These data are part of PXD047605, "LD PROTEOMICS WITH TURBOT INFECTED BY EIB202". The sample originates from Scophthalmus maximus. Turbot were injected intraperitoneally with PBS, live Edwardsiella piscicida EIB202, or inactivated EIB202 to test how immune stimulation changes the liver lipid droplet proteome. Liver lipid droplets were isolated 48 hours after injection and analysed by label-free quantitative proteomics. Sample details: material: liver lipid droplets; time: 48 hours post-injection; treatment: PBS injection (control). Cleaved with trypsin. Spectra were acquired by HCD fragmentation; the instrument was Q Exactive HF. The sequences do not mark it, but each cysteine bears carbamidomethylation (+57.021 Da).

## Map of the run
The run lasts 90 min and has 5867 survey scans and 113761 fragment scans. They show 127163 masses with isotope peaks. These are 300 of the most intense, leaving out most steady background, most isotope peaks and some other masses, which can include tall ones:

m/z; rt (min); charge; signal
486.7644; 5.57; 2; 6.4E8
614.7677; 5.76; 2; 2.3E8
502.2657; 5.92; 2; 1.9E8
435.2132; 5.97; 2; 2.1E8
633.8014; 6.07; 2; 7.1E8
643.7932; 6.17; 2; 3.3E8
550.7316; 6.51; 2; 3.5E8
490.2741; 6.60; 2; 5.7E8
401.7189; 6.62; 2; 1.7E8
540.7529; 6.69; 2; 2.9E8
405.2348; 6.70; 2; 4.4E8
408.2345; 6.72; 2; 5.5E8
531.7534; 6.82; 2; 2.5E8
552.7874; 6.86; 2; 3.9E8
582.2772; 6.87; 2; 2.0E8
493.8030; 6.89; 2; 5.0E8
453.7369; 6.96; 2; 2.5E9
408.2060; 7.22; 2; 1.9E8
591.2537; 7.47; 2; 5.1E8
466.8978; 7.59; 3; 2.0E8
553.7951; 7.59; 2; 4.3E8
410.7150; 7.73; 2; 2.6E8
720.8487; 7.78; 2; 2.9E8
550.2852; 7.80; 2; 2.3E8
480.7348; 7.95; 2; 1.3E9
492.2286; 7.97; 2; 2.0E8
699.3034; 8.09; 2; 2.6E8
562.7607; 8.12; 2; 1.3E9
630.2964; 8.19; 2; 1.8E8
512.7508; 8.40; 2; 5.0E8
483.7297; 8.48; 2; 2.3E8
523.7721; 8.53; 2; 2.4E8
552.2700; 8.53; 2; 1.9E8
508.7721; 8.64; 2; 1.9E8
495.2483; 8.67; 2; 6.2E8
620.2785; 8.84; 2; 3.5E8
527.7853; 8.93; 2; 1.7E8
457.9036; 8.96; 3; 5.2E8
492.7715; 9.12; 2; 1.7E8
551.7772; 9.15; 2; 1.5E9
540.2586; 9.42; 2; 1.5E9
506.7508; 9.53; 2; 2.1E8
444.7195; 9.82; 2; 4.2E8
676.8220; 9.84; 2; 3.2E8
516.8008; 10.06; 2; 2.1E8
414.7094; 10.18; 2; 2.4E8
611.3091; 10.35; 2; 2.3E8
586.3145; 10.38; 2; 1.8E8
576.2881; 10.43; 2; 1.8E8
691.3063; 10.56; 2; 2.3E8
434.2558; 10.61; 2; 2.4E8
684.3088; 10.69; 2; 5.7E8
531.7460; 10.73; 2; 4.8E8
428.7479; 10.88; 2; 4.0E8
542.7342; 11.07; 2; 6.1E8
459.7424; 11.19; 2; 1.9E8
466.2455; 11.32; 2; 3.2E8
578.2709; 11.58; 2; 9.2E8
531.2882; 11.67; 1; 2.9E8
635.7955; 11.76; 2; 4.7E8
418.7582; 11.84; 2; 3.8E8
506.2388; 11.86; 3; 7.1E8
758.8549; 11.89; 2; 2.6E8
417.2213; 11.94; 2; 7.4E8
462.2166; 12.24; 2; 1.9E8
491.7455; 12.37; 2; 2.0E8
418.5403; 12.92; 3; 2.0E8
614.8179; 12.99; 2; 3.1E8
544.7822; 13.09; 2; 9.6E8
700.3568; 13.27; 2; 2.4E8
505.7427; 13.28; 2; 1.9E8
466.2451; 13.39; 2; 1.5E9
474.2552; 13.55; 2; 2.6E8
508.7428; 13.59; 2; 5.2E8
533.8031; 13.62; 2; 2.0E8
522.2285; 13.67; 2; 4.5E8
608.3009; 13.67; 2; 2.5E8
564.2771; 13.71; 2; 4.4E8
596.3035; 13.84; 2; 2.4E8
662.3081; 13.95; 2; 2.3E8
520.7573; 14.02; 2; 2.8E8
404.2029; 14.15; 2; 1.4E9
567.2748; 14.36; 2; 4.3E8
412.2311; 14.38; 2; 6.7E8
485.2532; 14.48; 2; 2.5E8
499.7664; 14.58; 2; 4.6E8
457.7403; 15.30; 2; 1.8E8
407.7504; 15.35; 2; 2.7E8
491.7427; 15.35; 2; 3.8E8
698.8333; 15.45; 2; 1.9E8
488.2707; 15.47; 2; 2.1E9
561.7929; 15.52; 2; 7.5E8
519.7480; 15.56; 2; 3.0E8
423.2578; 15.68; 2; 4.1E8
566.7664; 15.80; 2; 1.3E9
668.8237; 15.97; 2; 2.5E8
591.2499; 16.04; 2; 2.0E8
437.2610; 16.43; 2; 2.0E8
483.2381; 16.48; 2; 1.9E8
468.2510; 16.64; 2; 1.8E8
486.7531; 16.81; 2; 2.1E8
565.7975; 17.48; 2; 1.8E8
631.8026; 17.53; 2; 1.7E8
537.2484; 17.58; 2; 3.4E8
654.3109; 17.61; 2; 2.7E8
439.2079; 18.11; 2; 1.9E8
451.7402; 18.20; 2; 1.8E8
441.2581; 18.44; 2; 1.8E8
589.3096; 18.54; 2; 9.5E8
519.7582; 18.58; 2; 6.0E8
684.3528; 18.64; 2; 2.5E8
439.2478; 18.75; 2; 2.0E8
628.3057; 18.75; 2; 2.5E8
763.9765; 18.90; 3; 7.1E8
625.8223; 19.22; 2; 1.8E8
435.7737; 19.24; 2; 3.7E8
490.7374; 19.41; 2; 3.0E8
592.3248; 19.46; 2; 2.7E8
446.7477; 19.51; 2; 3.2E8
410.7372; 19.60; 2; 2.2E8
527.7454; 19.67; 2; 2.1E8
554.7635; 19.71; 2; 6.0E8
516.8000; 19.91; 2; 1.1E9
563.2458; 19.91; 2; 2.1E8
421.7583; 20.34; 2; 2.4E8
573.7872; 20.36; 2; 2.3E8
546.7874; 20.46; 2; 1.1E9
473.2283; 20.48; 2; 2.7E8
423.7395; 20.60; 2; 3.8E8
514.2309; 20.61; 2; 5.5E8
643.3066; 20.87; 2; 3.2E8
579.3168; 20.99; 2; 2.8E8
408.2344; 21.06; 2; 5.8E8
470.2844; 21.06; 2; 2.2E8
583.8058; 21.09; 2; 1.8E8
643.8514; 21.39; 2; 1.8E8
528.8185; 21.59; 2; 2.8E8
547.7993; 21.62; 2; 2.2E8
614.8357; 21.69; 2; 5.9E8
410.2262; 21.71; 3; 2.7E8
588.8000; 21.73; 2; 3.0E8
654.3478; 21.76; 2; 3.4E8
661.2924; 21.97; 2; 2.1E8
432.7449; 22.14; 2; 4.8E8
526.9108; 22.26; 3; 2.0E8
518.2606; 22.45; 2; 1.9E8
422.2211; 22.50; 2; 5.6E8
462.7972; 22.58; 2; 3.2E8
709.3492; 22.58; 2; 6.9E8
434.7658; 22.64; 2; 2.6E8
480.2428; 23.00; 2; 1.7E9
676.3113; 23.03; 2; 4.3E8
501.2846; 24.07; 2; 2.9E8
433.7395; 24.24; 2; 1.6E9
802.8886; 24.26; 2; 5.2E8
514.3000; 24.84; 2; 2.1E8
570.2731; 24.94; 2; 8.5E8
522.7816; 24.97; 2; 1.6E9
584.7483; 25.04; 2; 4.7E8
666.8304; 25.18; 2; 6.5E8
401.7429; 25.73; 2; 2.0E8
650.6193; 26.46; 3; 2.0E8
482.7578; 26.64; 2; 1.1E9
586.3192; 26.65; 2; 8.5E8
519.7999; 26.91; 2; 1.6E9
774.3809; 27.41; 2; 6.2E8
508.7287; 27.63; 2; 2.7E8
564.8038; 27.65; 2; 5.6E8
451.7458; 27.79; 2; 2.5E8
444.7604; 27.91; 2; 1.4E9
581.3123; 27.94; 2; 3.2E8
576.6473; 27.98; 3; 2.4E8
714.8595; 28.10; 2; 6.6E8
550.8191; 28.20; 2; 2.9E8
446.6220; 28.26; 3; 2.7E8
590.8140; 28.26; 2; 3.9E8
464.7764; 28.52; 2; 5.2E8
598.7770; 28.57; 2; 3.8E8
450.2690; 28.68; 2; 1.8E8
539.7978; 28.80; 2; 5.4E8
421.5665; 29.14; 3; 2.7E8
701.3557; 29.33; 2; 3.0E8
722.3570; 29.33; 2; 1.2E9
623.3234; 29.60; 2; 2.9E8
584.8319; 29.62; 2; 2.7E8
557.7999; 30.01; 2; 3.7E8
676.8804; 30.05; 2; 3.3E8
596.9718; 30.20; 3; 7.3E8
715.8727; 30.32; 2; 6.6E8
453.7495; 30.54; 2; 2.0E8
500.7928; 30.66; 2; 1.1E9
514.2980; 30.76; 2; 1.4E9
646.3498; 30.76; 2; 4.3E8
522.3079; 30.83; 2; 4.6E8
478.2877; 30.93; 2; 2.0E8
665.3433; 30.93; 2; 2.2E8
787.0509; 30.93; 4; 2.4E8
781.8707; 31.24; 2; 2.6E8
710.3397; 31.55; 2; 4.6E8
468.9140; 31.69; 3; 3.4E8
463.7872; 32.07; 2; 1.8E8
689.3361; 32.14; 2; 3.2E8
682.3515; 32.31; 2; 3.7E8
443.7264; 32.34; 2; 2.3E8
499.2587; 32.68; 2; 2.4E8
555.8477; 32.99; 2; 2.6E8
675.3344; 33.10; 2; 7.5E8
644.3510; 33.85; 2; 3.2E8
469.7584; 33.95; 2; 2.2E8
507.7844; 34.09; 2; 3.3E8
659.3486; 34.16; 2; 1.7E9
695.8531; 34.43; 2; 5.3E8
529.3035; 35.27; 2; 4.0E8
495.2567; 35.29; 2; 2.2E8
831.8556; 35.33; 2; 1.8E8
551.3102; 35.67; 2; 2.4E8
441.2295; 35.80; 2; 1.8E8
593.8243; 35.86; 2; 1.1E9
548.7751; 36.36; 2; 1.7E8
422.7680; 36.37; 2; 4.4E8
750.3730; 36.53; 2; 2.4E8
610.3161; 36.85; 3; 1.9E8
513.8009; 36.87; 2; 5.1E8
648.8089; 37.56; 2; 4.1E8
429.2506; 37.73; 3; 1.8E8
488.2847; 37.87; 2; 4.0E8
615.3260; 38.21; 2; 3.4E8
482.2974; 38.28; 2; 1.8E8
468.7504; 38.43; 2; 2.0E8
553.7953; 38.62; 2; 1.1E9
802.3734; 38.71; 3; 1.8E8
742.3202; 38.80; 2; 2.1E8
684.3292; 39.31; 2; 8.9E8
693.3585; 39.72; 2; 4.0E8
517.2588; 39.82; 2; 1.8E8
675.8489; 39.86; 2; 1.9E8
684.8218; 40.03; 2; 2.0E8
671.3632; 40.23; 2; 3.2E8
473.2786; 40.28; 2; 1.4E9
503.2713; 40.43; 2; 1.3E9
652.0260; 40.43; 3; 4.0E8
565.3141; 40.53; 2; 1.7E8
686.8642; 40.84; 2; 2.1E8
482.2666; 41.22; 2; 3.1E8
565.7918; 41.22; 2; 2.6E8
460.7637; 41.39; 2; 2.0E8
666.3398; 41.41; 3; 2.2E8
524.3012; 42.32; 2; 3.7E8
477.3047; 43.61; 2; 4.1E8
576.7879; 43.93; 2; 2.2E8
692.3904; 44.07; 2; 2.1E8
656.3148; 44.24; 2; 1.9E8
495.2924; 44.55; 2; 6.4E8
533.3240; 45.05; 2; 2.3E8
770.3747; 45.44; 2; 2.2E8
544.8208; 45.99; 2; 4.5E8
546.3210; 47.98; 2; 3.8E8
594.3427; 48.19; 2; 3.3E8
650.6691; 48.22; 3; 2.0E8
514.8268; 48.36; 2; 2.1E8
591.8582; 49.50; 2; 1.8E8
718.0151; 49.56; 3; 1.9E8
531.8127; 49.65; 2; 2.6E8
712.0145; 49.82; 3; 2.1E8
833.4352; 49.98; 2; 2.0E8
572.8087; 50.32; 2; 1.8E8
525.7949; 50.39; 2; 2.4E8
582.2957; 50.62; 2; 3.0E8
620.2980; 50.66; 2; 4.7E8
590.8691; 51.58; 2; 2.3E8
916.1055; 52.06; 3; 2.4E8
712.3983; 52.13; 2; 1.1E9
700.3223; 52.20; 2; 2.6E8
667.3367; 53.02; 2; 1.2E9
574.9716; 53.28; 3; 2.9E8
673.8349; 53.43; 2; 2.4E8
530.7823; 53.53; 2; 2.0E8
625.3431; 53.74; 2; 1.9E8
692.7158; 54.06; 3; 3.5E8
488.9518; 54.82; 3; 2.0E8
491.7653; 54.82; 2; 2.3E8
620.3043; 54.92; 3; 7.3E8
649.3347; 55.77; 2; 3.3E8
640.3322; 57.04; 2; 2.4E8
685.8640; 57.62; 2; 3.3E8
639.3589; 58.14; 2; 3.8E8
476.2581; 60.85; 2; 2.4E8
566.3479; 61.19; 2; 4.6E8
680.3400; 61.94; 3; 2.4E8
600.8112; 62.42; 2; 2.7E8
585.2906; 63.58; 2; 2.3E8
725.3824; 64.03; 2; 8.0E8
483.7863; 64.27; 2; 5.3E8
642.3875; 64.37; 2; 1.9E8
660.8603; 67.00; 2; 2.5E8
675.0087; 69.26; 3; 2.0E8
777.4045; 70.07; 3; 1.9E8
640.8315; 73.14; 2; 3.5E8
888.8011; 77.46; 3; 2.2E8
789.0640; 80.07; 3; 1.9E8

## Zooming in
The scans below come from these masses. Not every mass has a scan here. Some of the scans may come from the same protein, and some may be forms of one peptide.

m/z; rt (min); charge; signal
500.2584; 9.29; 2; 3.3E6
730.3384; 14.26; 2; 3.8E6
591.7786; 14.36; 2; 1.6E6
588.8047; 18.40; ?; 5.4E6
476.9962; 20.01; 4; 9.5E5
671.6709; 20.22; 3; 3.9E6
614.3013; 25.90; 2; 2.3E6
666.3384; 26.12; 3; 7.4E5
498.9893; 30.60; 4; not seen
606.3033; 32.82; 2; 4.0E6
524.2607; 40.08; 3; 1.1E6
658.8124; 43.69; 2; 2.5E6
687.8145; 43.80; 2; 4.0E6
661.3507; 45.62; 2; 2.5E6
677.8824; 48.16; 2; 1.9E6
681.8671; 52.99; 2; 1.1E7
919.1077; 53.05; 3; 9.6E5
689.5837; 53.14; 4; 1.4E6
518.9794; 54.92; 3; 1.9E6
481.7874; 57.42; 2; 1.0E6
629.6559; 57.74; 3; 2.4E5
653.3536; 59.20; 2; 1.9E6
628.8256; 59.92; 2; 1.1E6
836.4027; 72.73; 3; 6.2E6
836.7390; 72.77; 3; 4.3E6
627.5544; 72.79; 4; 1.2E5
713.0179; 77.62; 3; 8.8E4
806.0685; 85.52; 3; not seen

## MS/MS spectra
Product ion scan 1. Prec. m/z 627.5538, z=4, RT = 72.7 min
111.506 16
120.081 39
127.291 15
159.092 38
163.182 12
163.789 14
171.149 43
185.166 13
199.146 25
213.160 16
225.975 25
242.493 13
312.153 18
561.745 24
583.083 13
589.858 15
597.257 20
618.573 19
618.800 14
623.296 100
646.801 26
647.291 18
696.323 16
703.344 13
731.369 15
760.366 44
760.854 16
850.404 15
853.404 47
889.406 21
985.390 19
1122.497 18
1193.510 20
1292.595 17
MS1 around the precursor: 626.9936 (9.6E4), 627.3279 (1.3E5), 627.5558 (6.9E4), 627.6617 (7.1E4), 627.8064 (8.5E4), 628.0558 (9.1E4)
Peak labels:
y(8) 1122.497
y(8)++ 561.745
y(9) 1193.510
y(10) 1292.595
y(10)++ 646.801
y(11)++ 703.344
y(12)++ 760.366
y(13)++ 853.404
b(2) 199.146
b(7) 731.369
a(2) 171.149
parent-NH3++++ 623.296
internal LV-CO 185.166
internal LV 213.160
Imm-F 120.081
Imm-W 159.092
Possible sequences:
  VVAAFNEAWNLVAHECPNYFR, probability 0.90
Protein: Aldo-keto reductase family 7, member A3 (aflatoxin aldehyde reductase) (akr7a3, A0A8D3BNR0)

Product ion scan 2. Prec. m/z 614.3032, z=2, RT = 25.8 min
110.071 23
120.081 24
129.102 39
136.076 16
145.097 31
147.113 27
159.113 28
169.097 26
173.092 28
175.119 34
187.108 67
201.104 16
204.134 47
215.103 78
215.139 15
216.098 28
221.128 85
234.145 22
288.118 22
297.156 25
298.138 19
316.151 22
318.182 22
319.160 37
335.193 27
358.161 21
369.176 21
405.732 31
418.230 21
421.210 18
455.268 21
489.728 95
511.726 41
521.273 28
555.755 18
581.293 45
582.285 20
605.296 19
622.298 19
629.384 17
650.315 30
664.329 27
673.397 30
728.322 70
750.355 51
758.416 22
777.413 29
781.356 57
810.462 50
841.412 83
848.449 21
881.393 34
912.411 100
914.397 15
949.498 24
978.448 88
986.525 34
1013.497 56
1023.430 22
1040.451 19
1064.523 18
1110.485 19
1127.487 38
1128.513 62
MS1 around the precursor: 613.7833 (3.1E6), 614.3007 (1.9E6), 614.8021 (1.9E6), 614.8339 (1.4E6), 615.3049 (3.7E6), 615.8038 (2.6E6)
Peak labels:
y(1) 147.113
y(2) 204.134
y(3) 319.160
y(4) 418.230
y(5) 581.293
y(6) 728.322
y(7) 841.412
y(7)++ 421.210
y(9) 1013.497
b(2) 215.103
b(3) 316.151
y(1)-H2O 129.102
y(6)-CH4SO 664.329
y(7)-CH4SO 777.413
y(8)-CH4SO 848.449
y(9)-CH4SO 949.498
y(10)-CH4SO 1064.523
y(10)-H2O++ 555.755
b(3)-H2O 298.138
b(4)-H2O 369.176
a(2) 187.108
parent-H2O++ 605.296
internal DTA 288.118
Imm-Y 136.076
Possible sequences:
  VDTALM(ox)YVDGK, probability 0.99
Protein: Aldo-keto reductase family 7, member A3 (aflatoxin aldehyde reductase) (akr7a3, A0A8D3BNR0)

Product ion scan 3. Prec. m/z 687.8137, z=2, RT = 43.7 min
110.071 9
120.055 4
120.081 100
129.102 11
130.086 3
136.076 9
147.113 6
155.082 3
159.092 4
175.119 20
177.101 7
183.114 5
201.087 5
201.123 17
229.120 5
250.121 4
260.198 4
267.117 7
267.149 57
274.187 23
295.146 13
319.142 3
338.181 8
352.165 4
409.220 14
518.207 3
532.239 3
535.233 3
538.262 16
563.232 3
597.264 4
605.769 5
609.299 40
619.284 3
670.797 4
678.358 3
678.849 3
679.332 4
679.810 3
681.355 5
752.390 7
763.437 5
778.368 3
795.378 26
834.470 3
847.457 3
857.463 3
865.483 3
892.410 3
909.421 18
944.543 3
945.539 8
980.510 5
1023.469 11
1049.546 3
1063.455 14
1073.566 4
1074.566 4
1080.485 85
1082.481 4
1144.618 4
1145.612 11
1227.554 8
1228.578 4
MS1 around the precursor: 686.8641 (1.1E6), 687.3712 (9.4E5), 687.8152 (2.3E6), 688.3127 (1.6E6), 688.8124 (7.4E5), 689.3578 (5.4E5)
Peak labels:
y(1) 175.119
y(2) 338.181
y(3) 409.220
y(4) 538.262
y(5) 609.299
y(6) 795.378
y(7) 909.421
y(8) 1023.469
y(9) 1080.485
y(10) 1227.554
b(2) 295.146
b(3) 352.165
y(9)-NH3 1063.455
y(10)-NH3++ 605.769
a(2) 267.149
internal AE 201.087
internal FGN 319.142
Imm-F 120.081
Imm-Y 136.076
Imm-W 159.092
Possible sequences:
  FFGNNWAEAYR, probability 0.99
Protein: a variant or close relative of Aldo-keto reductase family 7, member A3 (aflatoxin aldehyde reductase) (akr7a3, A0A8D3BNR0)

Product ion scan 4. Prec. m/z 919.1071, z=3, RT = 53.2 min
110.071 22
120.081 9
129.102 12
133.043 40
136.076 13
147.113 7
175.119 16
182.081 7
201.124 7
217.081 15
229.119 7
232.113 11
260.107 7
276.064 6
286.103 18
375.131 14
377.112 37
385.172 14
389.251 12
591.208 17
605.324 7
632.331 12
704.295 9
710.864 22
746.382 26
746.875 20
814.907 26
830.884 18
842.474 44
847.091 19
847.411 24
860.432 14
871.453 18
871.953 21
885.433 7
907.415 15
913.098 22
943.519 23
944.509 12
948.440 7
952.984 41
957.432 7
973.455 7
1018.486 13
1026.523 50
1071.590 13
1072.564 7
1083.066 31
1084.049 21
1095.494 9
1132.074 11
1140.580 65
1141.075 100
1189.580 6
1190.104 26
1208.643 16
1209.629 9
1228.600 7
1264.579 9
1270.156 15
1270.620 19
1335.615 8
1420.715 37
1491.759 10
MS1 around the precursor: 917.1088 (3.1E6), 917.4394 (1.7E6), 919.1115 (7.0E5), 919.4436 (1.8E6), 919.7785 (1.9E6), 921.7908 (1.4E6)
Peak labels:
y(1) 175.119
y(3) 389.251
y(5) 632.331
y(7) 842.474
y(8) 943.519
y(9) 1071.590
y(10) 1208.643
y(12) 1420.715
y(12)++ 710.864
y(13) 1491.759
y(13)++ 746.382
y(14)++ 814.907
y(15)++ 871.453
y(16)++ 952.984
y(17)++ 1026.523
y(18)++ 1083.066
y(19)++ 1140.580
y(20)++ 1190.104
y(21)+++ 847.091
y(22)+++ 885.433
b(2) 217.081
b(3) 377.112
b(5) 591.208
b(6) 704.295
b(10) 1264.579
b(11) 1335.615
b(16)++ 957.432
y(19)-NH3++ 1132.074
b(16)-H2O++ 948.440
parent-H2O+++ 913.098
internal DL-CO 201.124
internal DL 229.119
internal CV-CO 232.113
internal CV 260.107
internal DC 276.064
internal DCV 375.131
Imm-H 110.071
Imm-F 120.081
Imm-C(cam) 133.043
Imm-Y 136.076
y(15)++ M+1 871.953
y(19)++ M+1 1141.075
Possible sequences:
  TDCVDLFYLHAPDHQTPIQDTLR, probability 0.99
Protein: Aldo-keto reductase family 7, member A3 (aflatoxin aldehyde reductase) (akr7a3, A0A8D3BNR0)

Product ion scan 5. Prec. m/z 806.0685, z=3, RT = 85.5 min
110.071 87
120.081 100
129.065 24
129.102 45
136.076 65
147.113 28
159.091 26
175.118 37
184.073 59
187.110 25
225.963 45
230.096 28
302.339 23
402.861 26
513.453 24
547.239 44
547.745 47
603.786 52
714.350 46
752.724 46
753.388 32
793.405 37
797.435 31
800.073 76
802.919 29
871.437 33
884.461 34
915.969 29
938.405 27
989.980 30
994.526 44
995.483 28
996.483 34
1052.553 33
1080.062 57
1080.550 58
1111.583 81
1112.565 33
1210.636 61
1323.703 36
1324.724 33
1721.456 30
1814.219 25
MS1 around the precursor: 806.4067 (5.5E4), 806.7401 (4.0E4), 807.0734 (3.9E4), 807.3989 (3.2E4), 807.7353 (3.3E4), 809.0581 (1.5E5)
Peak labels:
y(1) 147.113
y(5) 714.350
y(7) 884.461
y(9) 1111.583
y(10) 1210.636
y(19)++ 1080.062
b(10)++ 547.239
b(11)++ 603.786
b(17)++ 915.969
y(1)-H2O 129.102
y(8)-NH3 995.483
b(9)-H2O 938.405
b(15)-H2O++ 793.405
a(2) 230.096
parent-H2O+++ 800.073
Imm-H 110.071
Imm-F 120.081
Imm-Y 136.076
b(10)++ M+1 547.745
y(8)-NH3 M+1 996.483
Possible sequences:
  CPGN(deam)GQELVHLVVQAVQFYEK, probability 0.80
  CPGNGQ(deam)ELVHLVVQAVQFYEK, probability 0.10
These differ only in where the modification sits.
Protein: IkappaB kinase (ikbkb, A0A8D3CAU3)

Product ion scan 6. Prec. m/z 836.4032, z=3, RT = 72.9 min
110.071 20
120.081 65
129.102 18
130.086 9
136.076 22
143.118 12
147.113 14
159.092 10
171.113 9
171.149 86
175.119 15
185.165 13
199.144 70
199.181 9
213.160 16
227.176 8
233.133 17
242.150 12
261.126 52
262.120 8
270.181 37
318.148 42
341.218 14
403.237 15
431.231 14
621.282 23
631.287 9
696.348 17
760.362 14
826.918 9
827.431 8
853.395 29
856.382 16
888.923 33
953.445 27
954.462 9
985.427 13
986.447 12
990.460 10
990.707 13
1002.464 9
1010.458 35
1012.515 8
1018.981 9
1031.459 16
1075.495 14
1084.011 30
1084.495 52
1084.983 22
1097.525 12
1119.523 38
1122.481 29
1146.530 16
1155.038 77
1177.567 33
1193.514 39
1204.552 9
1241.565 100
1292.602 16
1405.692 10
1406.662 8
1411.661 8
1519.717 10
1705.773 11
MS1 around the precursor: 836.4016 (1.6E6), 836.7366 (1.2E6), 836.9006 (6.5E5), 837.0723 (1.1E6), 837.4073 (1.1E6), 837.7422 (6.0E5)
Same neutral mass as scan 1, in a different charge state and at about the same time. The peaks in common include scan 1's b(2), y(8), y(9), y(10), y(12)++ and y(13)++.
Peak labels:
y(1) 175.119
y(5) 696.348
y(6) 856.382
y(7) 985.427
y(8) 1122.481
y(9) 1193.514
y(10) 1292.602
y(11) 1405.692
y(12) 1519.717
y(12)++ 760.362
y(13) 1705.773
y(13)++ 853.395
y(14)++ 888.923
y(15)++ 953.445
y(16)++ 1010.458
y(17)++ 1084.011
y(18)++ 1119.523
y(19)++ 1155.038
y(20)++ 1204.552
b(2) 199.144
b(3) 270.181
b(4) 341.218
y(17)-NH3++ 1075.495
y(19)-NH3++ 1146.530
b(19)-H2O++ 1084.495
b(19)-NH3++ 1084.983
a(2) 171.149
internal VA-CO 143.118
internal VA 171.113
internal LV-CO 185.165
internal LV 213.160
internal VAA 242.150
internal FN 262.120
Imm-H 110.071
Imm-F 120.081
Imm-Y 136.076
Imm-W 159.092
Possible sequences:
  VVAAFNEAWNLVAHECPNYFR, probability 0.99
Protein: Aldo-keto reductase family 7, member A3 (aflatoxin aldehyde reductase) (akr7a3, A0A8D3BNR0)
Likely interfering peptide: M(ox)LGLPSAFDM(ox)MLTGR/2 at m/z 836.40, with b(2) 261.126, b(3) 318.148, b(4) 431.231, y(8) 986.447, y(11) 1241.565

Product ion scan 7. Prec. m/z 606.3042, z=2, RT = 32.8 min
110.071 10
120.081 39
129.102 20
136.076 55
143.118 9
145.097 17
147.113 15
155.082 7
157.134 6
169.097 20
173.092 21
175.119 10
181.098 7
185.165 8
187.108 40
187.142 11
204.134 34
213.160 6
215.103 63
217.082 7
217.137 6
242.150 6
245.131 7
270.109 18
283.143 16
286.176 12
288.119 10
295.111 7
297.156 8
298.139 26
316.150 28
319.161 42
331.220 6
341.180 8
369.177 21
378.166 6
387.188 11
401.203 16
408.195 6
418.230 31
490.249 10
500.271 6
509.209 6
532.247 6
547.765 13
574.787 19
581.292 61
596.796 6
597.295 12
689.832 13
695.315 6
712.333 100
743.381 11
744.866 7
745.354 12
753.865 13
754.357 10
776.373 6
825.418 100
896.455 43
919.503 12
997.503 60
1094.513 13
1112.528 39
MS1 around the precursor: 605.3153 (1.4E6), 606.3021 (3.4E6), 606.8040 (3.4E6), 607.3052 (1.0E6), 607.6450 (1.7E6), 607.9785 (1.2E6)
Against scan 2, the neutral mass is about 16.00 Da lighter. The peaks in common include scan 2's b(2), b(3), y(1), y(2), y(3), y(4) and y(5). Shifted by that mass: that scan's y(6) to 712.333, y(7) to 825.418, y(9) to 997.503.
Peak labels:
y(1) 147.113
y(2) 204.134
y(3) 319.161
y(4) 418.230
y(5) 581.292
y(6) 712.333
y(7) 825.418
y(8) 896.455
y(9) 997.503
y(10) 1112.528
b(2) 215.103
b(3) 316.150
b(4) 387.188
b(5) 500.271
y(1)-H2O 129.102
y(4)-NH3 401.203
y(9)-H2O++ 490.249
y(10)-H2O 1094.513
y(10)-H2O++ 547.765
b(3)-H2O 298.139
b(4)-H2O 369.177
b(7)-H2O 776.373
a(2) 187.108
parent-H2O++ 597.295
internal TA-CO 145.097
internal TA-H2O 155.082
internal TA 173.092
internal DT 217.082
internal LM-CO 217.137
internal LM 245.131
internal DTA-H2O 270.109
internal TAL 286.176
internal DTA 288.119
internal MY 295.111
internal YVD 378.166
internal LMY 408.195
internal MYVD 509.209
Imm-Y 136.076
Possible sequences:
  VDTALMYVDGK, probability 0.99
Protein: Aldo-keto reductase family 7, member A3 (aflatoxin aldehyde reductase) (akr7a3, A0A8D3BNR0)

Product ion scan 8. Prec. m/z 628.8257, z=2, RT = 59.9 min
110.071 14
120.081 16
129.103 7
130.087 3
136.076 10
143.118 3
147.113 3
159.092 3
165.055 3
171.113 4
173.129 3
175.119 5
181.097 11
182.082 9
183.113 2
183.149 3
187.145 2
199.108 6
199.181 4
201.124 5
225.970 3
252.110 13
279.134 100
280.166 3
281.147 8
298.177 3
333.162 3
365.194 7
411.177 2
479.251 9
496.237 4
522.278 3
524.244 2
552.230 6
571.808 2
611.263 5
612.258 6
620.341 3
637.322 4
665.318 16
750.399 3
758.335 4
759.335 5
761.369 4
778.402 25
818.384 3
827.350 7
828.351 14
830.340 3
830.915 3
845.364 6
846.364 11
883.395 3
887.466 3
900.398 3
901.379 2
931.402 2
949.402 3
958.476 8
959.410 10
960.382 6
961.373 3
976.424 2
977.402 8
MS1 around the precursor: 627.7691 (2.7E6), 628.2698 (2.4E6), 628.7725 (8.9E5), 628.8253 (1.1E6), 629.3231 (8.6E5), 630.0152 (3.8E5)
Peak labels:
y(1) 182.082
y(2) 281.147
y(4) 479.251
b(2) 252.110
b(4) 552.230
b(5) 665.318
b(5)++ 333.162
b(6) 778.402
b(6)-NH3 761.369
a(5) 637.322
internal PTV-H2O 280.166
internal PTV 298.177
Imm-H 110.071
Imm-Y 136.076
Imm-W 159.092
Possible sequences:
  HNNWIIPTVY, probability 0.99
Protein: Aldo-keto reductase family 7, member A3 (aflatoxin aldehyde reductase) (akr7a3, A0A8D3BNR0)

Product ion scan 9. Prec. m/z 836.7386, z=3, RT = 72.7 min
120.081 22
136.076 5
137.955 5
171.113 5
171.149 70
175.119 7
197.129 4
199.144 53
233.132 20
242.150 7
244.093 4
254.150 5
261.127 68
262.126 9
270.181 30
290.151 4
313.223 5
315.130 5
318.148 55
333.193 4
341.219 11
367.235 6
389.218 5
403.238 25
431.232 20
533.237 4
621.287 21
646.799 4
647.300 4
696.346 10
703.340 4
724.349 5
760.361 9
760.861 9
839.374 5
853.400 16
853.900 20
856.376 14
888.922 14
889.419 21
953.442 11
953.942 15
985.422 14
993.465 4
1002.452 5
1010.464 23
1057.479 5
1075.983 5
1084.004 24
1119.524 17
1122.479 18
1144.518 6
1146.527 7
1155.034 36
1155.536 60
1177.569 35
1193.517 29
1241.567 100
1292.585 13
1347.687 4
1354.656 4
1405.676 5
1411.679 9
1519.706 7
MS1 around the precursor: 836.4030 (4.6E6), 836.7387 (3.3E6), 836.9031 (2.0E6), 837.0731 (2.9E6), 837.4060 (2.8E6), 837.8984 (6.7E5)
Peak labels:
y(1) 175.119
y(5) 696.346
y(6) 856.376
y(7) 985.422
y(8) 1122.479
y(9) 1193.517
y(10) 1292.585
y(10)++ 646.799
y(11) 1405.676
y(11)++ 703.340
y(12) 1519.706
y(12)++ 760.361
y(13)++ 853.400
y(14)++ 888.922
y(15)++ 953.442
y(16)++ 1010.464
y(17)++ 1084.004
y(18)++ 1119.524
y(19)++ 1155.034
b(2) 199.144
b(3) 270.181
b(4) 341.219
y(19)-NH3++ 1146.527
a(2) 171.149
a(4) 313.223
internal VA 171.113
internal VAA 242.150
internal NE 244.093
internal AAF 290.151
internal NEA 315.130
internal VAAF 389.218
Imm-F 120.081
Imm-Y 136.076
y(10)++ M+1 647.300
y(12)++ M+1 760.861
y(13)++ M+1 853.900
y(14)++ M+1 889.419
y(15)++ M+1 953.942
y(19)++ M+1 1155.536
Possible sequences:
  VVAAFNEAWNLVAHECPNYFR as its M+1 isotope, probability 0.99
Protein: Aldo-keto reductase family 7, member A3 (aflatoxin aldehyde reductase) (akr7a3, A0A8D3BNR0)

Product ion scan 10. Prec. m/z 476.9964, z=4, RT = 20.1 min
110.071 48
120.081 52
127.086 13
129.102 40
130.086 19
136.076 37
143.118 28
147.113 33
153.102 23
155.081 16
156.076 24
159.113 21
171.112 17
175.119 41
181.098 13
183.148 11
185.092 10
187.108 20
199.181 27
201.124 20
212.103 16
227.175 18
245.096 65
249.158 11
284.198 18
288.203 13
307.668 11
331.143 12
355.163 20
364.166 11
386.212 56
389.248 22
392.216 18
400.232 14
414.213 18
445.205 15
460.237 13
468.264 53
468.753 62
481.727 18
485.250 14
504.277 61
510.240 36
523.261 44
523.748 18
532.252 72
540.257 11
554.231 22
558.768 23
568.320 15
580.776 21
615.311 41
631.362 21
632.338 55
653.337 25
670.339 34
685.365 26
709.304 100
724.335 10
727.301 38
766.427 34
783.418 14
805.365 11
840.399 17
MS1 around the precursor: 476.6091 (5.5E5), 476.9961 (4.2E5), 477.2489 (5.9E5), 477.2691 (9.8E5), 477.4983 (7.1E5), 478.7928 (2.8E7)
Against scan 4, this peptide measures about 850.34 Da lighter. Shared peaks include scan 4's y(1), y(3) and y(5). Moved by the same mass, divided by the ion's charge: that scan's b(16)++ to 532.252 (b(9)++ here).
Peak labels:
y(1) 175.119
y(2) 288.203
y(3) 389.248
y(4) 504.277
y(5) 632.338
b(3) 414.213
b(4) 485.250
b(8)++ 481.727
b(9)++ 532.252
b(10)++ 580.776
y(5)-NH3 615.311
y(5)-H2O++ 307.668
y(11)-H2O++ 653.337
a(2) 249.158
Imm-H 110.071
Imm-Y 136.076
Possible sequences:
  YLHAPDHQTPIQDTLR, probability 0.99
Protein: Aldo-keto reductase family 7, member A3 (aflatoxin aldehyde reductase) (akr7a3, A0A8D3BNR0)

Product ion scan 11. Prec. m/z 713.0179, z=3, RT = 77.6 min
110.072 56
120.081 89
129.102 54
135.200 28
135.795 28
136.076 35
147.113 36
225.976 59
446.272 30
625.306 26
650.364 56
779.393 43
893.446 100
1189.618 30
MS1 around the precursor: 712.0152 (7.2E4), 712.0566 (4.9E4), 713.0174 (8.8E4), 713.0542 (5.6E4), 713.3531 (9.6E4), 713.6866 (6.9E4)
Peak labels: no assignments
Possible sequences: unidentified

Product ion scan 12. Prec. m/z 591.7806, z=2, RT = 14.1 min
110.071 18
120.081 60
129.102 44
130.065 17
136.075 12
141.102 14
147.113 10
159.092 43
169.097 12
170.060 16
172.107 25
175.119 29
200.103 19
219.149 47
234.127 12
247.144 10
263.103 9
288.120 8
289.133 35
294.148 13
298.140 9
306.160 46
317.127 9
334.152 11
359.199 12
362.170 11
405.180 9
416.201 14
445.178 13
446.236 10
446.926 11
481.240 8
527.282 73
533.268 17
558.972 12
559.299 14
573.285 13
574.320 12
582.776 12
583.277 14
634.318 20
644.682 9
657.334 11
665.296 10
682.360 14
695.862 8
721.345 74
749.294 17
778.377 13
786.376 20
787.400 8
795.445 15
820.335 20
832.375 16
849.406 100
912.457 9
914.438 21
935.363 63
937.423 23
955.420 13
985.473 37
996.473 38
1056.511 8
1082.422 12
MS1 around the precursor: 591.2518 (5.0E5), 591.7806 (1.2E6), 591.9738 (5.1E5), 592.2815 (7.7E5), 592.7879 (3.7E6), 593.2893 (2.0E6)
Peak labels:
y(1) 175.119
y(3) 359.199
y(4) 446.236
y(5) 533.268
y(6) 634.318
y(7) 721.345
y(8) 849.406
y(9) 996.473
b(2) 334.152
y(8)-NH3 832.375
y(8)-H2O++ 416.201
a(2) 306.160
parent-H2O++ 582.776
Imm-F 120.081
Imm-W 159.092
parent-H2O++ M+1 583.277
Possible sequences:
  WFQSTSSSPR, probability 0.99
Protein: Putative sialoadhesin-like (SMAX5B_011802, A0A2U9AZ91)

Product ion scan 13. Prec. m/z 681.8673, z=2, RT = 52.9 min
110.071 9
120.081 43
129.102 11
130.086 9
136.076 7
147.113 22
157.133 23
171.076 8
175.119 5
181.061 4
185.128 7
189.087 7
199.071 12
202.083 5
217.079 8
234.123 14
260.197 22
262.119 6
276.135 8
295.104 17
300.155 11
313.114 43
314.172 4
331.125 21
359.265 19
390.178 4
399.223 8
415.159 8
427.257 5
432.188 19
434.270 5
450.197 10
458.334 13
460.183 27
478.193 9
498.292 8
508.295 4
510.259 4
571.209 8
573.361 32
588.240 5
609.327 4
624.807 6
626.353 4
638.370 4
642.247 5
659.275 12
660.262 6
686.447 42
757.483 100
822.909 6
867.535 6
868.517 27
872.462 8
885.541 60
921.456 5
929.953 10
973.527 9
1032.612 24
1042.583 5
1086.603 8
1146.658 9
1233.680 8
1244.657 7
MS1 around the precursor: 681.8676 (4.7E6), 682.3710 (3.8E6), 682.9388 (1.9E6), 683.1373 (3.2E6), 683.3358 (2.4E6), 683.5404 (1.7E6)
Peak labels:
y(1) 147.113
y(2) 260.197
y(3) 359.265
y(4) 458.334
y(5) 573.361
y(6) 686.447
y(7) 757.483
y(8) 885.541
y(9) 1032.612
y(10) 1146.658
y(11) 1233.680
b(2) 217.079
b(3) 331.125
b(4) 478.193
y(1)-H2O 129.102
y(1)-NH3 130.086
y(8)-H2O 867.535
y(8)-NH3 868.517
y(8)-H2O++ 434.270
y(9)-NH3++ 508.295
b(2)-H2O 199.071
b(3)-H2O 313.114
b(4)-H2O 460.183
b(5)-H2O 588.240
b(6)-H2O 659.275
b(6)-NH3 660.262
a(2) 189.087
a(4) 450.197
internal AI-CO 157.133
internal AI 185.128
internal SN 202.083
internal NF-CO 234.123
internal NF 262.119
internal FQ 276.135
internal AID 300.155
internal DVV 314.172
internal NFQ 390.178
internal AIDV 399.223
internal IDVV 427.257
Imm-F 120.081
Possible sequences:
  ESNFQAIDVVLK, probability 0.99
Protein: Aldo-keto reductase family 7, member A3 (aflatoxin aldehyde reductase) (akr7a3, A0A8D3BNR0)

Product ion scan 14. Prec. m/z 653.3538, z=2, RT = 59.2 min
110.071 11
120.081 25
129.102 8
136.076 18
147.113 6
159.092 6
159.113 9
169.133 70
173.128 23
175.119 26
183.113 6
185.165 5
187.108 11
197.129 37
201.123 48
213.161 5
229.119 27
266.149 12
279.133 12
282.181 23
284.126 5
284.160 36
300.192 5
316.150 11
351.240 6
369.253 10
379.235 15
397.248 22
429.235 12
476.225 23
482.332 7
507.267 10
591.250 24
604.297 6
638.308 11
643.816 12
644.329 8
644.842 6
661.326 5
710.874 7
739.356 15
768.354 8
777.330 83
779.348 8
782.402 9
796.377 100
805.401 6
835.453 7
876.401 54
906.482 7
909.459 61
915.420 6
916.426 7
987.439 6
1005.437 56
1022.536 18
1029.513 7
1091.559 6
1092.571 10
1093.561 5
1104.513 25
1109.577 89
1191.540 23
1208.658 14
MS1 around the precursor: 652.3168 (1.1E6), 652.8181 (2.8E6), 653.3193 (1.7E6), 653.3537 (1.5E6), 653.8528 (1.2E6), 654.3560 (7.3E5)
Peak labels:
y(1) 175.119
y(5) 507.267
y(6) 638.308
y(7) 739.356
y(8) 796.377
y(9) 909.459
y(10) 1022.536
y(11) 1109.577
b(2) 197.129
b(3) 284.160
b(4) 397.248
y(8)-NH3 779.348
y(11)-H2O 1091.559
b(3)-H2O 266.149
b(4)-H2O 379.235
a(2) 169.133
parent-NH3++ 644.842
internal VS-CO 159.113
internal SL-CO 173.128
internal SL-H2O 183.113
internal VS 187.108
internal SL 201.123
internal VSL-H2O 282.181
internal VSL 300.192
Imm-F 120.081
Possible sequences:
  PVSLLGTMAFGGR, probability 0.99
Protein: Aldo-keto reductase family 7, member A3 (aflatoxin aldehyde reductase) (akr7a3, A0A8D3BNR0)

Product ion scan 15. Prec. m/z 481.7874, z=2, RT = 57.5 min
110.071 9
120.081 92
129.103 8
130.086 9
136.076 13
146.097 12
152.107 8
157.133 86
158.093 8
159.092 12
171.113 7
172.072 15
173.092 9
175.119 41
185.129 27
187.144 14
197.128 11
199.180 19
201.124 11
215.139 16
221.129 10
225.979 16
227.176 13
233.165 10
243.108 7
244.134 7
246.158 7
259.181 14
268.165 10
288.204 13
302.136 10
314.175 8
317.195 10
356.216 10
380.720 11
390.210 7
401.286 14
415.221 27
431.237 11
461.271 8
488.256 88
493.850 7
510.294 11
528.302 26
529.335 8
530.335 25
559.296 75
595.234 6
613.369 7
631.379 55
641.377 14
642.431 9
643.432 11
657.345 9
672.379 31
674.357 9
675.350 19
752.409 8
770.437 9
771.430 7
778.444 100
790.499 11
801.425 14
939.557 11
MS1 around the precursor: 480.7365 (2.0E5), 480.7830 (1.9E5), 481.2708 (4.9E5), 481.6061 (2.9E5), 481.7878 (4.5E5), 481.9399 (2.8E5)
Peak labels:
y(1) 175.119
y(2) 288.204
y(3) 401.286
y(4) 530.335
y(5) 631.379
y(6) 778.444
b(2) 185.129
y(1)-NH3 158.093
y(5)-H2O 613.369
y(6)-H2O++ 380.720
b(7)-H2O 770.437
a(2) 157.133
internal LL-CO 199.180
internal LL 227.176
internal ELL 356.216
Imm-F 120.081
Possible sequences:
  ALFTELLR, probability 0.99
Protein: Target of EGR1 protein 1 (toe1, A0A8D3AXB3)

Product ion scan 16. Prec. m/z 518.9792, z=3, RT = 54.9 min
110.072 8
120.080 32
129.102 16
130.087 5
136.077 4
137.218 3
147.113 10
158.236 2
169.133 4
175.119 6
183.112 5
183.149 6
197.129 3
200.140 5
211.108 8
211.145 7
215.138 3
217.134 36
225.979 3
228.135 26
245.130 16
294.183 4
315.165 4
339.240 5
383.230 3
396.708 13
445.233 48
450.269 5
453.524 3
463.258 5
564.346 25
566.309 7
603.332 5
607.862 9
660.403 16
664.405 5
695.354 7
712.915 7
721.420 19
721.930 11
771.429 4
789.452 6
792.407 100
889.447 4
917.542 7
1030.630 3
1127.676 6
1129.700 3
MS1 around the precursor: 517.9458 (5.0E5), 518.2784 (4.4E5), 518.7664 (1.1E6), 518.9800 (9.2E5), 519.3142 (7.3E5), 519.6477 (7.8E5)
Peak labels:
y(1) 147.113
y(3)++ 197.129
y(4) 450.269
y(6) 660.403
y(7) 789.452
y(8) 917.542
y(9) 1030.630
y(10) 1127.676
y(10)++ 564.346
y(11)++ 607.862
y(12)++ 664.405
y(13)++ 721.420
b(2) 228.135
y(1)-H2O 129.102
y(1)-NH3 130.087
y(13)-NH3++ 712.915
b(2)-NH3 211.108
a(2) 200.140
internal NLS 315.165
internal PLK 339.240
Imm-F 120.080
Possible sequences:
  LNLSPLKEPLGFVK, probability 0.99
Protein: SCA7 domain-containing protein (F2P81_018776, A0A6A4SEU6)

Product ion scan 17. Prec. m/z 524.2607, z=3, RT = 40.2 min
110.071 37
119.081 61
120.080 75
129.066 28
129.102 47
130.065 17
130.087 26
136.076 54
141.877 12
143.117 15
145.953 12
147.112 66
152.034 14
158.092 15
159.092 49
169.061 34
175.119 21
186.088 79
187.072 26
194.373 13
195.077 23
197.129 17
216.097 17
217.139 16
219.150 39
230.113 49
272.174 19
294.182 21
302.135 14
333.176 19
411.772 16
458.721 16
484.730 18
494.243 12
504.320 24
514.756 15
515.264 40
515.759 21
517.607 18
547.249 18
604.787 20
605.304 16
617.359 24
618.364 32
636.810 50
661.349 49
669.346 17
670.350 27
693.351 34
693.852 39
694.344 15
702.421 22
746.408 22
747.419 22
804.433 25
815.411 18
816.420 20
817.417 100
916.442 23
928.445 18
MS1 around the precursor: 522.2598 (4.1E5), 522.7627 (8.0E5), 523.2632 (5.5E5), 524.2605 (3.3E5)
Peak labels:
y(1) 147.112
y(3) 333.176
y(7) 916.442
y(7)++ 458.721
y(8)++ 515.264
y(11)++ 636.810
y(12)++ 693.351
b(2) 186.088
y(1)-H2O 129.102
y(1)-NH3 130.087
y(12)-CH4SO++ 661.349
b(2)-NH3 169.061
a(2) 158.092
Imm-H 110.071
Imm-W 159.092
y(12)++ M+1 693.852
Possible sequences:
  GQLGADLHM(ox)WIGEK, probability 0.90
Protein: DNA-directed RNA polymerase subunit (F2P81_018349, A0A6A4SED0)

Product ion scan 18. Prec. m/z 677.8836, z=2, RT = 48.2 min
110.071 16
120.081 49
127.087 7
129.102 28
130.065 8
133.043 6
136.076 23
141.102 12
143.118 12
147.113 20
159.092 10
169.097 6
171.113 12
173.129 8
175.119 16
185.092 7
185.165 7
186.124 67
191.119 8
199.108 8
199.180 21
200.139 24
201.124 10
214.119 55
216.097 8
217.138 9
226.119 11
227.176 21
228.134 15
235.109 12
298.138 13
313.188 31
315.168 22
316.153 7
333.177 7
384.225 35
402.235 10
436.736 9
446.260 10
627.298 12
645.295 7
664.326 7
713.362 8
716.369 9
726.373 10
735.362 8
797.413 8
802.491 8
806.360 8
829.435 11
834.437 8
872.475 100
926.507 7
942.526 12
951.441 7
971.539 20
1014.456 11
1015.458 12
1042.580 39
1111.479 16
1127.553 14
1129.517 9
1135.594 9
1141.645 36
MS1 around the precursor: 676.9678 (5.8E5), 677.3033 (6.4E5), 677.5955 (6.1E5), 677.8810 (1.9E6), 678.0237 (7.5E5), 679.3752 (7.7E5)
Peak labels:
y(1) 147.113
y(4) 446.260
y(8) 872.475
y(8)++ 436.736
y(9) 971.539
y(10) 1042.580
y(11) 1141.645
b(2) 214.119
b(3) 313.188
b(4) 384.225
y(1)-H2O 129.102
a(2) 186.124
internal PDITEA 627.298
Possible sequences:
  NVVAVPDITEAVK, probability 0.99
Protein: Glycerol-3-phosphate dehydrogenase [NAD(+)] (F2P81_002273, A0A6A4TR88)

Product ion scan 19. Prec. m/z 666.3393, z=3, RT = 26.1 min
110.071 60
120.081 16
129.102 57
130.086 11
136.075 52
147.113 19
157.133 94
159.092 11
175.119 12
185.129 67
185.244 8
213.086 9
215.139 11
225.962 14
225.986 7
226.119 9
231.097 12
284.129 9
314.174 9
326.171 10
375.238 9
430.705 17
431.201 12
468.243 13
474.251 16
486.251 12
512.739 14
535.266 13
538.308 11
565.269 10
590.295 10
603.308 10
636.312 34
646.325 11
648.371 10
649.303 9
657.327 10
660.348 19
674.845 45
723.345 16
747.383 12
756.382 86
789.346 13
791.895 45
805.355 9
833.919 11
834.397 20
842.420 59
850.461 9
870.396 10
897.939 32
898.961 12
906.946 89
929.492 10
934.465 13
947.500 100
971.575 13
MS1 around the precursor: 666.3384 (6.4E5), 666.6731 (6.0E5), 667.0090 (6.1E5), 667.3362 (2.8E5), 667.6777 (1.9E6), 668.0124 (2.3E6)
Peak labels:
y(1) 175.119
y(5) 535.266
y(6) 636.312
y(8) 850.461
y(9) 947.500
y(9)++ 474.251
y(10)++ 538.308
y(12)++ 646.325
y(13)++ 674.845
y(14)++ 756.382
y(15)++ 791.895
y(16)++ 842.420
y(17)++ 906.946
b(2) 185.129
b(3) 314.174
b(5) 486.251
y(4)-NH3 431.201
y(9)-H2O 929.492
y(14)-H2O++ 747.383
y(16)-NH3++ 833.919
y(17)-H2O++ 897.939
b(5)-H2O 468.243
b(11)-H2O++ 565.269
a(2) 157.133
internal ET-H2O 213.086
internal TL 215.139
internal ET 231.097
Imm-Y 136.075
Possible sequences:
  ALETAYGSEKPTLTSAAMR, probability 0.99
Protein: Aldo-keto reductase family 7, member A3 (aflatoxin aldehyde reductase) (akr7a3, A0A8D3BNR0)

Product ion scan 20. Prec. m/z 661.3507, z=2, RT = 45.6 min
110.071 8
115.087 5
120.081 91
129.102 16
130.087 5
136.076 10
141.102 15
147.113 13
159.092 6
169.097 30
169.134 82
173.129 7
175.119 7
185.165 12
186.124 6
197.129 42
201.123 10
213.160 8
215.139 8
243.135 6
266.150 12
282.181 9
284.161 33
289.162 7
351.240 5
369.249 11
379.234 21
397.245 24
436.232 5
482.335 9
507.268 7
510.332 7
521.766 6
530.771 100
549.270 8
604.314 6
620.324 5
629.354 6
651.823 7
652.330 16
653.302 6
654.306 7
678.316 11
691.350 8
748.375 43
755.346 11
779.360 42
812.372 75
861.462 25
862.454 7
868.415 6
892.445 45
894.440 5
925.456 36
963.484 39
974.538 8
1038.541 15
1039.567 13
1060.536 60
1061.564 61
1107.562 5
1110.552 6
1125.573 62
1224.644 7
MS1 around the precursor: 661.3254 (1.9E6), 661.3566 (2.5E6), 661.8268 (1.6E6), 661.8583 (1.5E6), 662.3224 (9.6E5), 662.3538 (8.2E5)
Against scan 14, this peptide measures about 15.99 Da heavier. The peaks in common include that scan's b(2), b(3), b(4), y(1) and y(5). Moved by the same mass: scan 14's y(6) to 654.306, y(7) to 755.346, y(8) to 812.372, y(9) to 925.456, y(10) to 1038.541.
Peak labels:
y(1) 175.119
y(3) 289.162
y(4) 436.232
y(5) 507.268
y(6) 654.306
y(7) 755.346
y(8) 812.372
y(9) 925.456
y(10) 1038.541
y(11) 1125.573
y(12) 1224.644
b(2) 197.129
b(3) 284.161
b(4) 397.245
b(5) 510.332
y(7)-CH4SO 691.350
y(8)-CH4SO 748.375
y(9)-CH4SO 861.462
y(10)-CH4SO 974.538
y(11)-H2O 1107.562
y(12)-NH3++ 604.314
b(3)-H2O 266.150
b(4)-H2O 379.234
a(2) 169.134
a(4) 369.249
a(5) 482.335
parent-CH4SO++ 629.354
internal SL-CO 173.129
internal SL 201.123
Imm-F 120.081
Possible sequences:
  PVSLLGTM(ox)AFGGR, probability 0.99
Protein: Aldo-keto reductase family 7, member A3 (aflatoxin aldehyde reductase) (akr7a3, A0A8D3BNR0)

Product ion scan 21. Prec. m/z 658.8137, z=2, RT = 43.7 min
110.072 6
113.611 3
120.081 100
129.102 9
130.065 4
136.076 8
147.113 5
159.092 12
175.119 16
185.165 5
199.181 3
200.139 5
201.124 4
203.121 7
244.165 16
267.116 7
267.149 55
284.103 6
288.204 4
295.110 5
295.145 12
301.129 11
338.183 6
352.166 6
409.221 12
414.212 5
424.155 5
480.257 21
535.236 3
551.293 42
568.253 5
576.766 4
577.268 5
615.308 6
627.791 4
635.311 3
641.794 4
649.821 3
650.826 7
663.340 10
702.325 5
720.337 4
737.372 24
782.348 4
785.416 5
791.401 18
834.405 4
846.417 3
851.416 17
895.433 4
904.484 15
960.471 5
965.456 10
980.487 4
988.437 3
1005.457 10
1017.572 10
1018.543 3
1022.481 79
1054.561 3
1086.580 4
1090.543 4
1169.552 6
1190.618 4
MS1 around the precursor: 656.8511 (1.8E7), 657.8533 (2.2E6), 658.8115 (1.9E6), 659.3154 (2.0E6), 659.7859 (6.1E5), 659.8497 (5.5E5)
Peak labels:
y(1) 175.119
y(2) 338.183
y(3) 409.221
y(4) 480.257
y(5) 551.293
y(6) 737.372
y(7) 851.416
y(8) 965.456
y(9) 1022.481
y(10) 1169.552
b(2) 295.145
b(3) 352.166
y(9)-NH3 1005.457
y(10)-NH3++ 576.766
a(2) 267.149
internal NW 301.129
Imm-F 120.081
Imm-Y 136.076
Imm-W 159.092
y(10)-NH3++ M+1 577.268
Possible sequences:
  FFGNNWAAAYR, probability 0.99
Protein: Aldo-keto reductase family 7, member A3 (aflatoxin aldehyde reductase) (akr7a3, A0A8D3BNR0)

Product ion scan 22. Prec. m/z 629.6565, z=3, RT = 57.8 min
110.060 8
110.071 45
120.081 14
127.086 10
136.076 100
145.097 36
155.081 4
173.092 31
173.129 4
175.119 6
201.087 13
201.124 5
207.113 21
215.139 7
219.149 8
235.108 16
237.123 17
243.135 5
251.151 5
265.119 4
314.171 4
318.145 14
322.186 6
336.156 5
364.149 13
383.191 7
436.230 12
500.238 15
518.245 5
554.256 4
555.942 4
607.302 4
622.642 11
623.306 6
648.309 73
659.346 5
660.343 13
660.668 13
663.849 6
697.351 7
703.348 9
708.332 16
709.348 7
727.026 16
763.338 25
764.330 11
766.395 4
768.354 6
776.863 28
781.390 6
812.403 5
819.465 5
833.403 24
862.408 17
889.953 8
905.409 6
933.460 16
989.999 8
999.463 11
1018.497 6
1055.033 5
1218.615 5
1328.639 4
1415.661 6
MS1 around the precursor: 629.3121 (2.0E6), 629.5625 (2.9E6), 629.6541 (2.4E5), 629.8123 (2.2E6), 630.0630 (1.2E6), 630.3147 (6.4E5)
Peak labels:
y(1) 175.119
y(7) 819.465
y(11)++ 663.849
b(12) 1415.661
b(12)++ 708.332
y(14)-NH3++ 812.403
a(2) 219.149
Imm-H 110.071
Imm-F 120.081
Imm-Y 136.076
Possible sequences:
  FVQADPCHLLAYSPLR, probability 0.50
  QLKRQLEEVEEENSR, probability 0.05
The evidence is split between these peptides.
Protein: IkappaB kinase (ikbkb, A0A8D3CAU3), if the peptide is right

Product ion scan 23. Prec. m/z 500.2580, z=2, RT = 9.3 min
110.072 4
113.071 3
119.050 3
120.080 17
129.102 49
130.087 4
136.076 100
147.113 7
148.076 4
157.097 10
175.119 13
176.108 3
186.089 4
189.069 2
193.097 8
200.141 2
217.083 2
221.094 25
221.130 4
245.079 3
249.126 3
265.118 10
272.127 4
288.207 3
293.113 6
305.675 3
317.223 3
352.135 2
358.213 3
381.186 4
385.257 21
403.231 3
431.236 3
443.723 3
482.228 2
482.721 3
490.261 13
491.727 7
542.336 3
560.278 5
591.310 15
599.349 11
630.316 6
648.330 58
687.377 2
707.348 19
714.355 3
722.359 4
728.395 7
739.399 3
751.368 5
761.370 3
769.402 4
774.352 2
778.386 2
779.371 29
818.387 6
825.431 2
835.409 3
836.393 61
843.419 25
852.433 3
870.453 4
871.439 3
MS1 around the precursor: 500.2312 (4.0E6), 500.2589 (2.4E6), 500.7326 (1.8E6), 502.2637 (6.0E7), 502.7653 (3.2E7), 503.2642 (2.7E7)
Peak labels:
y(1) 147.113
y(3) 317.223
y(5) 542.336
y(6) 599.349
y(7) 728.395
y(8) 843.419
b(2) 157.097
b(3) 272.127
y(1)-NH3 130.087
b(9)-H2O 835.409
b(9)-NH3 836.393
a(2) 129.102
Possible sequences:
  GVDEGPQGLK, probability 0.85
Protein: Glycerol-3-phosphate dehydrogenase [NAD(+)] (F2P81_002273, A0A6A4TR88)
Likely interfering peptide: YGMGTSVER/2 at m/z 500.23, with y(1) 175.119, b(2) 221.094, b(3) 352.135, y(3) 403.231, y(4) 490.261, y(5) 591.310, y(6) 648.330, y(7) 779.371

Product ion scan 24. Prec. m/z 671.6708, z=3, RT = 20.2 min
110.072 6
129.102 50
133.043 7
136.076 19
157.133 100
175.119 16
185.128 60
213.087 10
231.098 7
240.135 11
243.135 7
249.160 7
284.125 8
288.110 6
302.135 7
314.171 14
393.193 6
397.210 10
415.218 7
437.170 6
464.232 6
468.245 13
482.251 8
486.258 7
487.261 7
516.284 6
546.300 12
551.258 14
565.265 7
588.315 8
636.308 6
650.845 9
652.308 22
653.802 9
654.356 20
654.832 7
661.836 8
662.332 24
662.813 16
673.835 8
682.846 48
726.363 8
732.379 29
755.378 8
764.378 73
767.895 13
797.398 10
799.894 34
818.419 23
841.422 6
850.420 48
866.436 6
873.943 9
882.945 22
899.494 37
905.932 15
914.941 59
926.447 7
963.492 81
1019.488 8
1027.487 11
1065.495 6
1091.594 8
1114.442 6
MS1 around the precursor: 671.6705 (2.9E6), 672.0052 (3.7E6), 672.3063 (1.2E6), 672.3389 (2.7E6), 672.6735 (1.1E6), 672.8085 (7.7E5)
Relative to scan 19, this peptide measures about 15.99 Da heavier. Shared peaks include that scan's b(2), b(3), b(5) and y(1). Moved by the same mass, divided by the ion's charge: scan 19's y(5) to 551.258, y(6) to 652.308, y(8) to 866.436, y(9) to 963.492, y(9)++ to 482.251.
Peak labels:
y(1) 175.119
y(3) 393.193
y(4) 464.232
y(5) 551.258
y(6) 652.308
y(8) 866.436
y(9) 963.492
y(9)++ 482.251
y(10) 1091.594
y(10)++ 546.300
y(13)++ 682.846
y(14)++ 764.378
y(15)++ 799.894
y(16)++ 850.420
y(17)++ 914.941
b(2) 185.128
b(3) 314.171
b(4) 415.218
b(5) 486.258
y(5)-CH4SO 487.261
y(9)-CH4SO 899.494
y(13)-CH4SO++ 650.845
y(13)-H2O++ 673.835
y(14)-CH4SO++ 732.379
y(14)-H2O++ 755.378
y(15)-CH4SO++ 767.895
y(16)-CH4SO++ 818.419
y(16)-H2O++ 841.422
y(17)-CH4SO++ 882.945
y(17)-H2O++ 905.932
b(4)-H2O 397.210
b(5)-H2O 468.245
a(2) 157.133
internal ET-H2O 213.087
internal ET 231.098
internal LE 243.135
internal ETA-H2O 284.125
internal ETA 302.135
internal YGSE 437.170
Imm-Y 136.076
Possible sequences:
  ALETAYGSEKPTLTSAAM(ox)R, probability 0.99
Protein: Aldo-keto reductase family 7, member A3 (aflatoxin aldehyde reductase) (akr7a3, A0A8D3BNR0)

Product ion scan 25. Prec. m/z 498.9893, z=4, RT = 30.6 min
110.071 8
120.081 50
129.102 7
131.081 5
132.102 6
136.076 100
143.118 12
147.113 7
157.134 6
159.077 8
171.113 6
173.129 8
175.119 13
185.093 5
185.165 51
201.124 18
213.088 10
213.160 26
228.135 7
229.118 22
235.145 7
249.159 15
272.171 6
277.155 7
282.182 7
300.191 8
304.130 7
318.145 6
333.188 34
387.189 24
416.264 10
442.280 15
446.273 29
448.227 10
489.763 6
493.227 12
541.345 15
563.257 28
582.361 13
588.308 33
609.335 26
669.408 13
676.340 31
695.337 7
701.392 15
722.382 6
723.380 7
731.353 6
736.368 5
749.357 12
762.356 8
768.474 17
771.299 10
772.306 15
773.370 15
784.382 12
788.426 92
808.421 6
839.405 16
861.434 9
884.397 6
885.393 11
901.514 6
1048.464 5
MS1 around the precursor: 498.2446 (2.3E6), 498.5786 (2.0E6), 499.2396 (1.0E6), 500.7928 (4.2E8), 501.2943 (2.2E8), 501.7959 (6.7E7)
Peak labels:
y(1) 175.119
y(6) 773.370
y(6)++ 387.189
y(8)++ 493.227
b(7) 762.356
b(8) 861.434
a(2) 235.145
internal AGV 228.135
Imm-H 110.071
Imm-F 120.081
Imm-Y 136.076
Possible sequences:
  YVFHSAGVFPDPSYHNR, probability 0.70
Protein: Putative sialoadhesin-like (SMAX5B_011802, A0A2U9AZ91), if the peptide is right
Likely interfering peptide: VEVQVGLPR/2 at m/z 498.80, with b(2) 229.118, y(2) 272.171, y(4) 442.280, y(5) 541.345, y(6) 669.408, y(7) 768.474

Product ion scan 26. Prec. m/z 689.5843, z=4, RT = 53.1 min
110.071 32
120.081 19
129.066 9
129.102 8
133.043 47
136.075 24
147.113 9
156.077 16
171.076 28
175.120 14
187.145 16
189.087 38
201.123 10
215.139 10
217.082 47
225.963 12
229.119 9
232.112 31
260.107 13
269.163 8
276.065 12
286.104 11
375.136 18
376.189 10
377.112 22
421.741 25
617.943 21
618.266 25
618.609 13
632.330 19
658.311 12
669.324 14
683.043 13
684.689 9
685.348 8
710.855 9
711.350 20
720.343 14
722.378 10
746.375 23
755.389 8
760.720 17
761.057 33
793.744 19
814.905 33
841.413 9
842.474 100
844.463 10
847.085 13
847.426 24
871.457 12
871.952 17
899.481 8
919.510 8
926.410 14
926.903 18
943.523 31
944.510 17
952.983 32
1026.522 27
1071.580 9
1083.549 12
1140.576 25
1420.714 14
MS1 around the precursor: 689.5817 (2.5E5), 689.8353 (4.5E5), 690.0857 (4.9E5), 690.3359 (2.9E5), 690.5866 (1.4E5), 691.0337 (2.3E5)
Same neutral mass as scan 4, at another charge and at about the same time. The peaks in common include that scan's y(12)++, y(13)++, y(14)++, y(15)++, y(16)++, y(17)++, y(19)++ and y(21)+++.
Peak labels:
y(1) 175.120
y(5) 632.330
y(7) 842.474
y(7)++ 421.741
y(8) 943.523
y(9) 1071.580
y(12) 1420.714
y(12)++ 710.855
y(13)++ 746.375
y(14)++ 814.905
y(15)++ 871.457
y(16)++ 952.983
y(17)++ 1026.522
y(17)+++ 684.689
y(18)+++ 722.378
y(19)++ 1140.576
y(19)+++ 760.720
y(20)+++ 793.744
y(21)+++ 847.085
b(2) 217.082
b(3) 377.112
a(2) 189.087
internal TL-CO 187.145
internal DL-CO 201.123
internal TL 215.139
internal DL 229.119
internal CV-CO 232.112
internal CV 260.107
internal DC 276.065
internal DCV 375.136
internal DLF 376.189
Imm-H 110.071
Imm-F 120.081
Imm-C(cam) 133.043
Imm-Y 136.075
y(19)+++ M+1 761.057
y(21)+++ M+1 847.426
y(15)++ M+1 871.952
Possible sequences:
  TDCVDLFYLHAPDHQTPIQDTLR, probability 0.99
Protein: Aldo-keto reductase family 7, member A3 (aflatoxin aldehyde reductase) (akr7a3, A0A8D3BNR0)

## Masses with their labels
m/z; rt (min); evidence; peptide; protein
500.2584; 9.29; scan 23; GVDEGPQGLK; Glycerol-3-phosphate dehydrogenase [NAD(+)] (A0A6A4TR88)
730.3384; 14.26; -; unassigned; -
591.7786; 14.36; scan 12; WFQSTSSSPR; Putative sialoadhesin-like (A0A2U9AZ91)
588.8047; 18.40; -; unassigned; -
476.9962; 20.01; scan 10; YLHAPDHQTPIQDTLR; akr7a3
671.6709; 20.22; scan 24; ALETAYGSEKPTLTSAAM(ox)R; akr7a3
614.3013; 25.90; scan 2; VDTALM(ox)YVDGK; akr7a3
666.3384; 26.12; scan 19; ALETAYGSEKPTLTSAAMR; akr7a3
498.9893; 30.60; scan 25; YVFHSAGVFPDPSYHNR (uncertain); Putative sialoadhesin-like (A0A2U9AZ91), if the peptide is right
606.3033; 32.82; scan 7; VDTALMYVDGK; akr7a3
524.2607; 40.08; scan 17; GQLGADLHM(ox)WIGEK; DNA-directed RNA polymerase subunit (A0A6A4SED0)
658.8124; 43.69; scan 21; FFGNNWAAAYR; akr7a3
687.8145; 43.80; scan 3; FFGNNWAEAYR; a variant or close relative of akr7a3
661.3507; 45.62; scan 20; PVSLLGTM(ox)AFGGR; akr7a3
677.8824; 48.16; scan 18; NVVAVPDITEAVK; Glycerol-3-phosphate dehydrogenase [NAD(+)] (A0A6A4TR88)
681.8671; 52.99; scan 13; ESNFQAIDVVLK; akr7a3
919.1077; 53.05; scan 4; TDCVDLFYLHAPDHQTPIQDTLR; akr7a3
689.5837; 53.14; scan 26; TDCVDLFYLHAPDHQTPIQDTLR; akr7a3
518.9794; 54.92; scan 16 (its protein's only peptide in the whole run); LNLSPLKEPLGFVK; SCA7 domain-containing protein (A0A6A4SEU6) (rests on one peptide)
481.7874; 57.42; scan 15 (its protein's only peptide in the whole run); ALFTELLR; toe1 (rests on one peptide)
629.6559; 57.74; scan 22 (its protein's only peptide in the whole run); FVQADPCHLLAYSPLR (uncertain); ikbkb, if the peptide is right (rests on one peptide)
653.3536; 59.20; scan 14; PVSLLGTMAFGGR; akr7a3
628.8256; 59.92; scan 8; HNNWIIPTVY; akr7a3
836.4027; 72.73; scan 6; VVAAFNEAWNLVAHECPNYFR; akr7a3
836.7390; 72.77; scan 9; VVAAFNEAWNLVAHECPNYFR as its M+1 isotope; akr7a3
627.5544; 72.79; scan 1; VVAAFNEAWNLVAHECPNYFR; akr7a3
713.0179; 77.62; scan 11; unassigned; -
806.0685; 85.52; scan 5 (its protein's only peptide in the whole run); CPGN(deam)GQELVHLVVQAVQFYEK (site uncertain); ikbkb (rests on one peptide)

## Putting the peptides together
- Scans 1, 2, 3, 4, 6, 7, 8, 9, 10, 13, 14, 19, 20, 21, 24 and 26: 10 peptides of Aldo-keto reductase family 7, member A3 (aflatoxin aldehyde reductase) (akr7a3, A0A8D3BNR0) or of its close relatives.
- Scans 18 and 23: 2 peptides of Glycerol-3-phosphate dehydrogenase [NAD(+)] (F2P81_002273, A0A6A4TR88). These scans cover residues 72-84 and 121-130 of its 407 residues.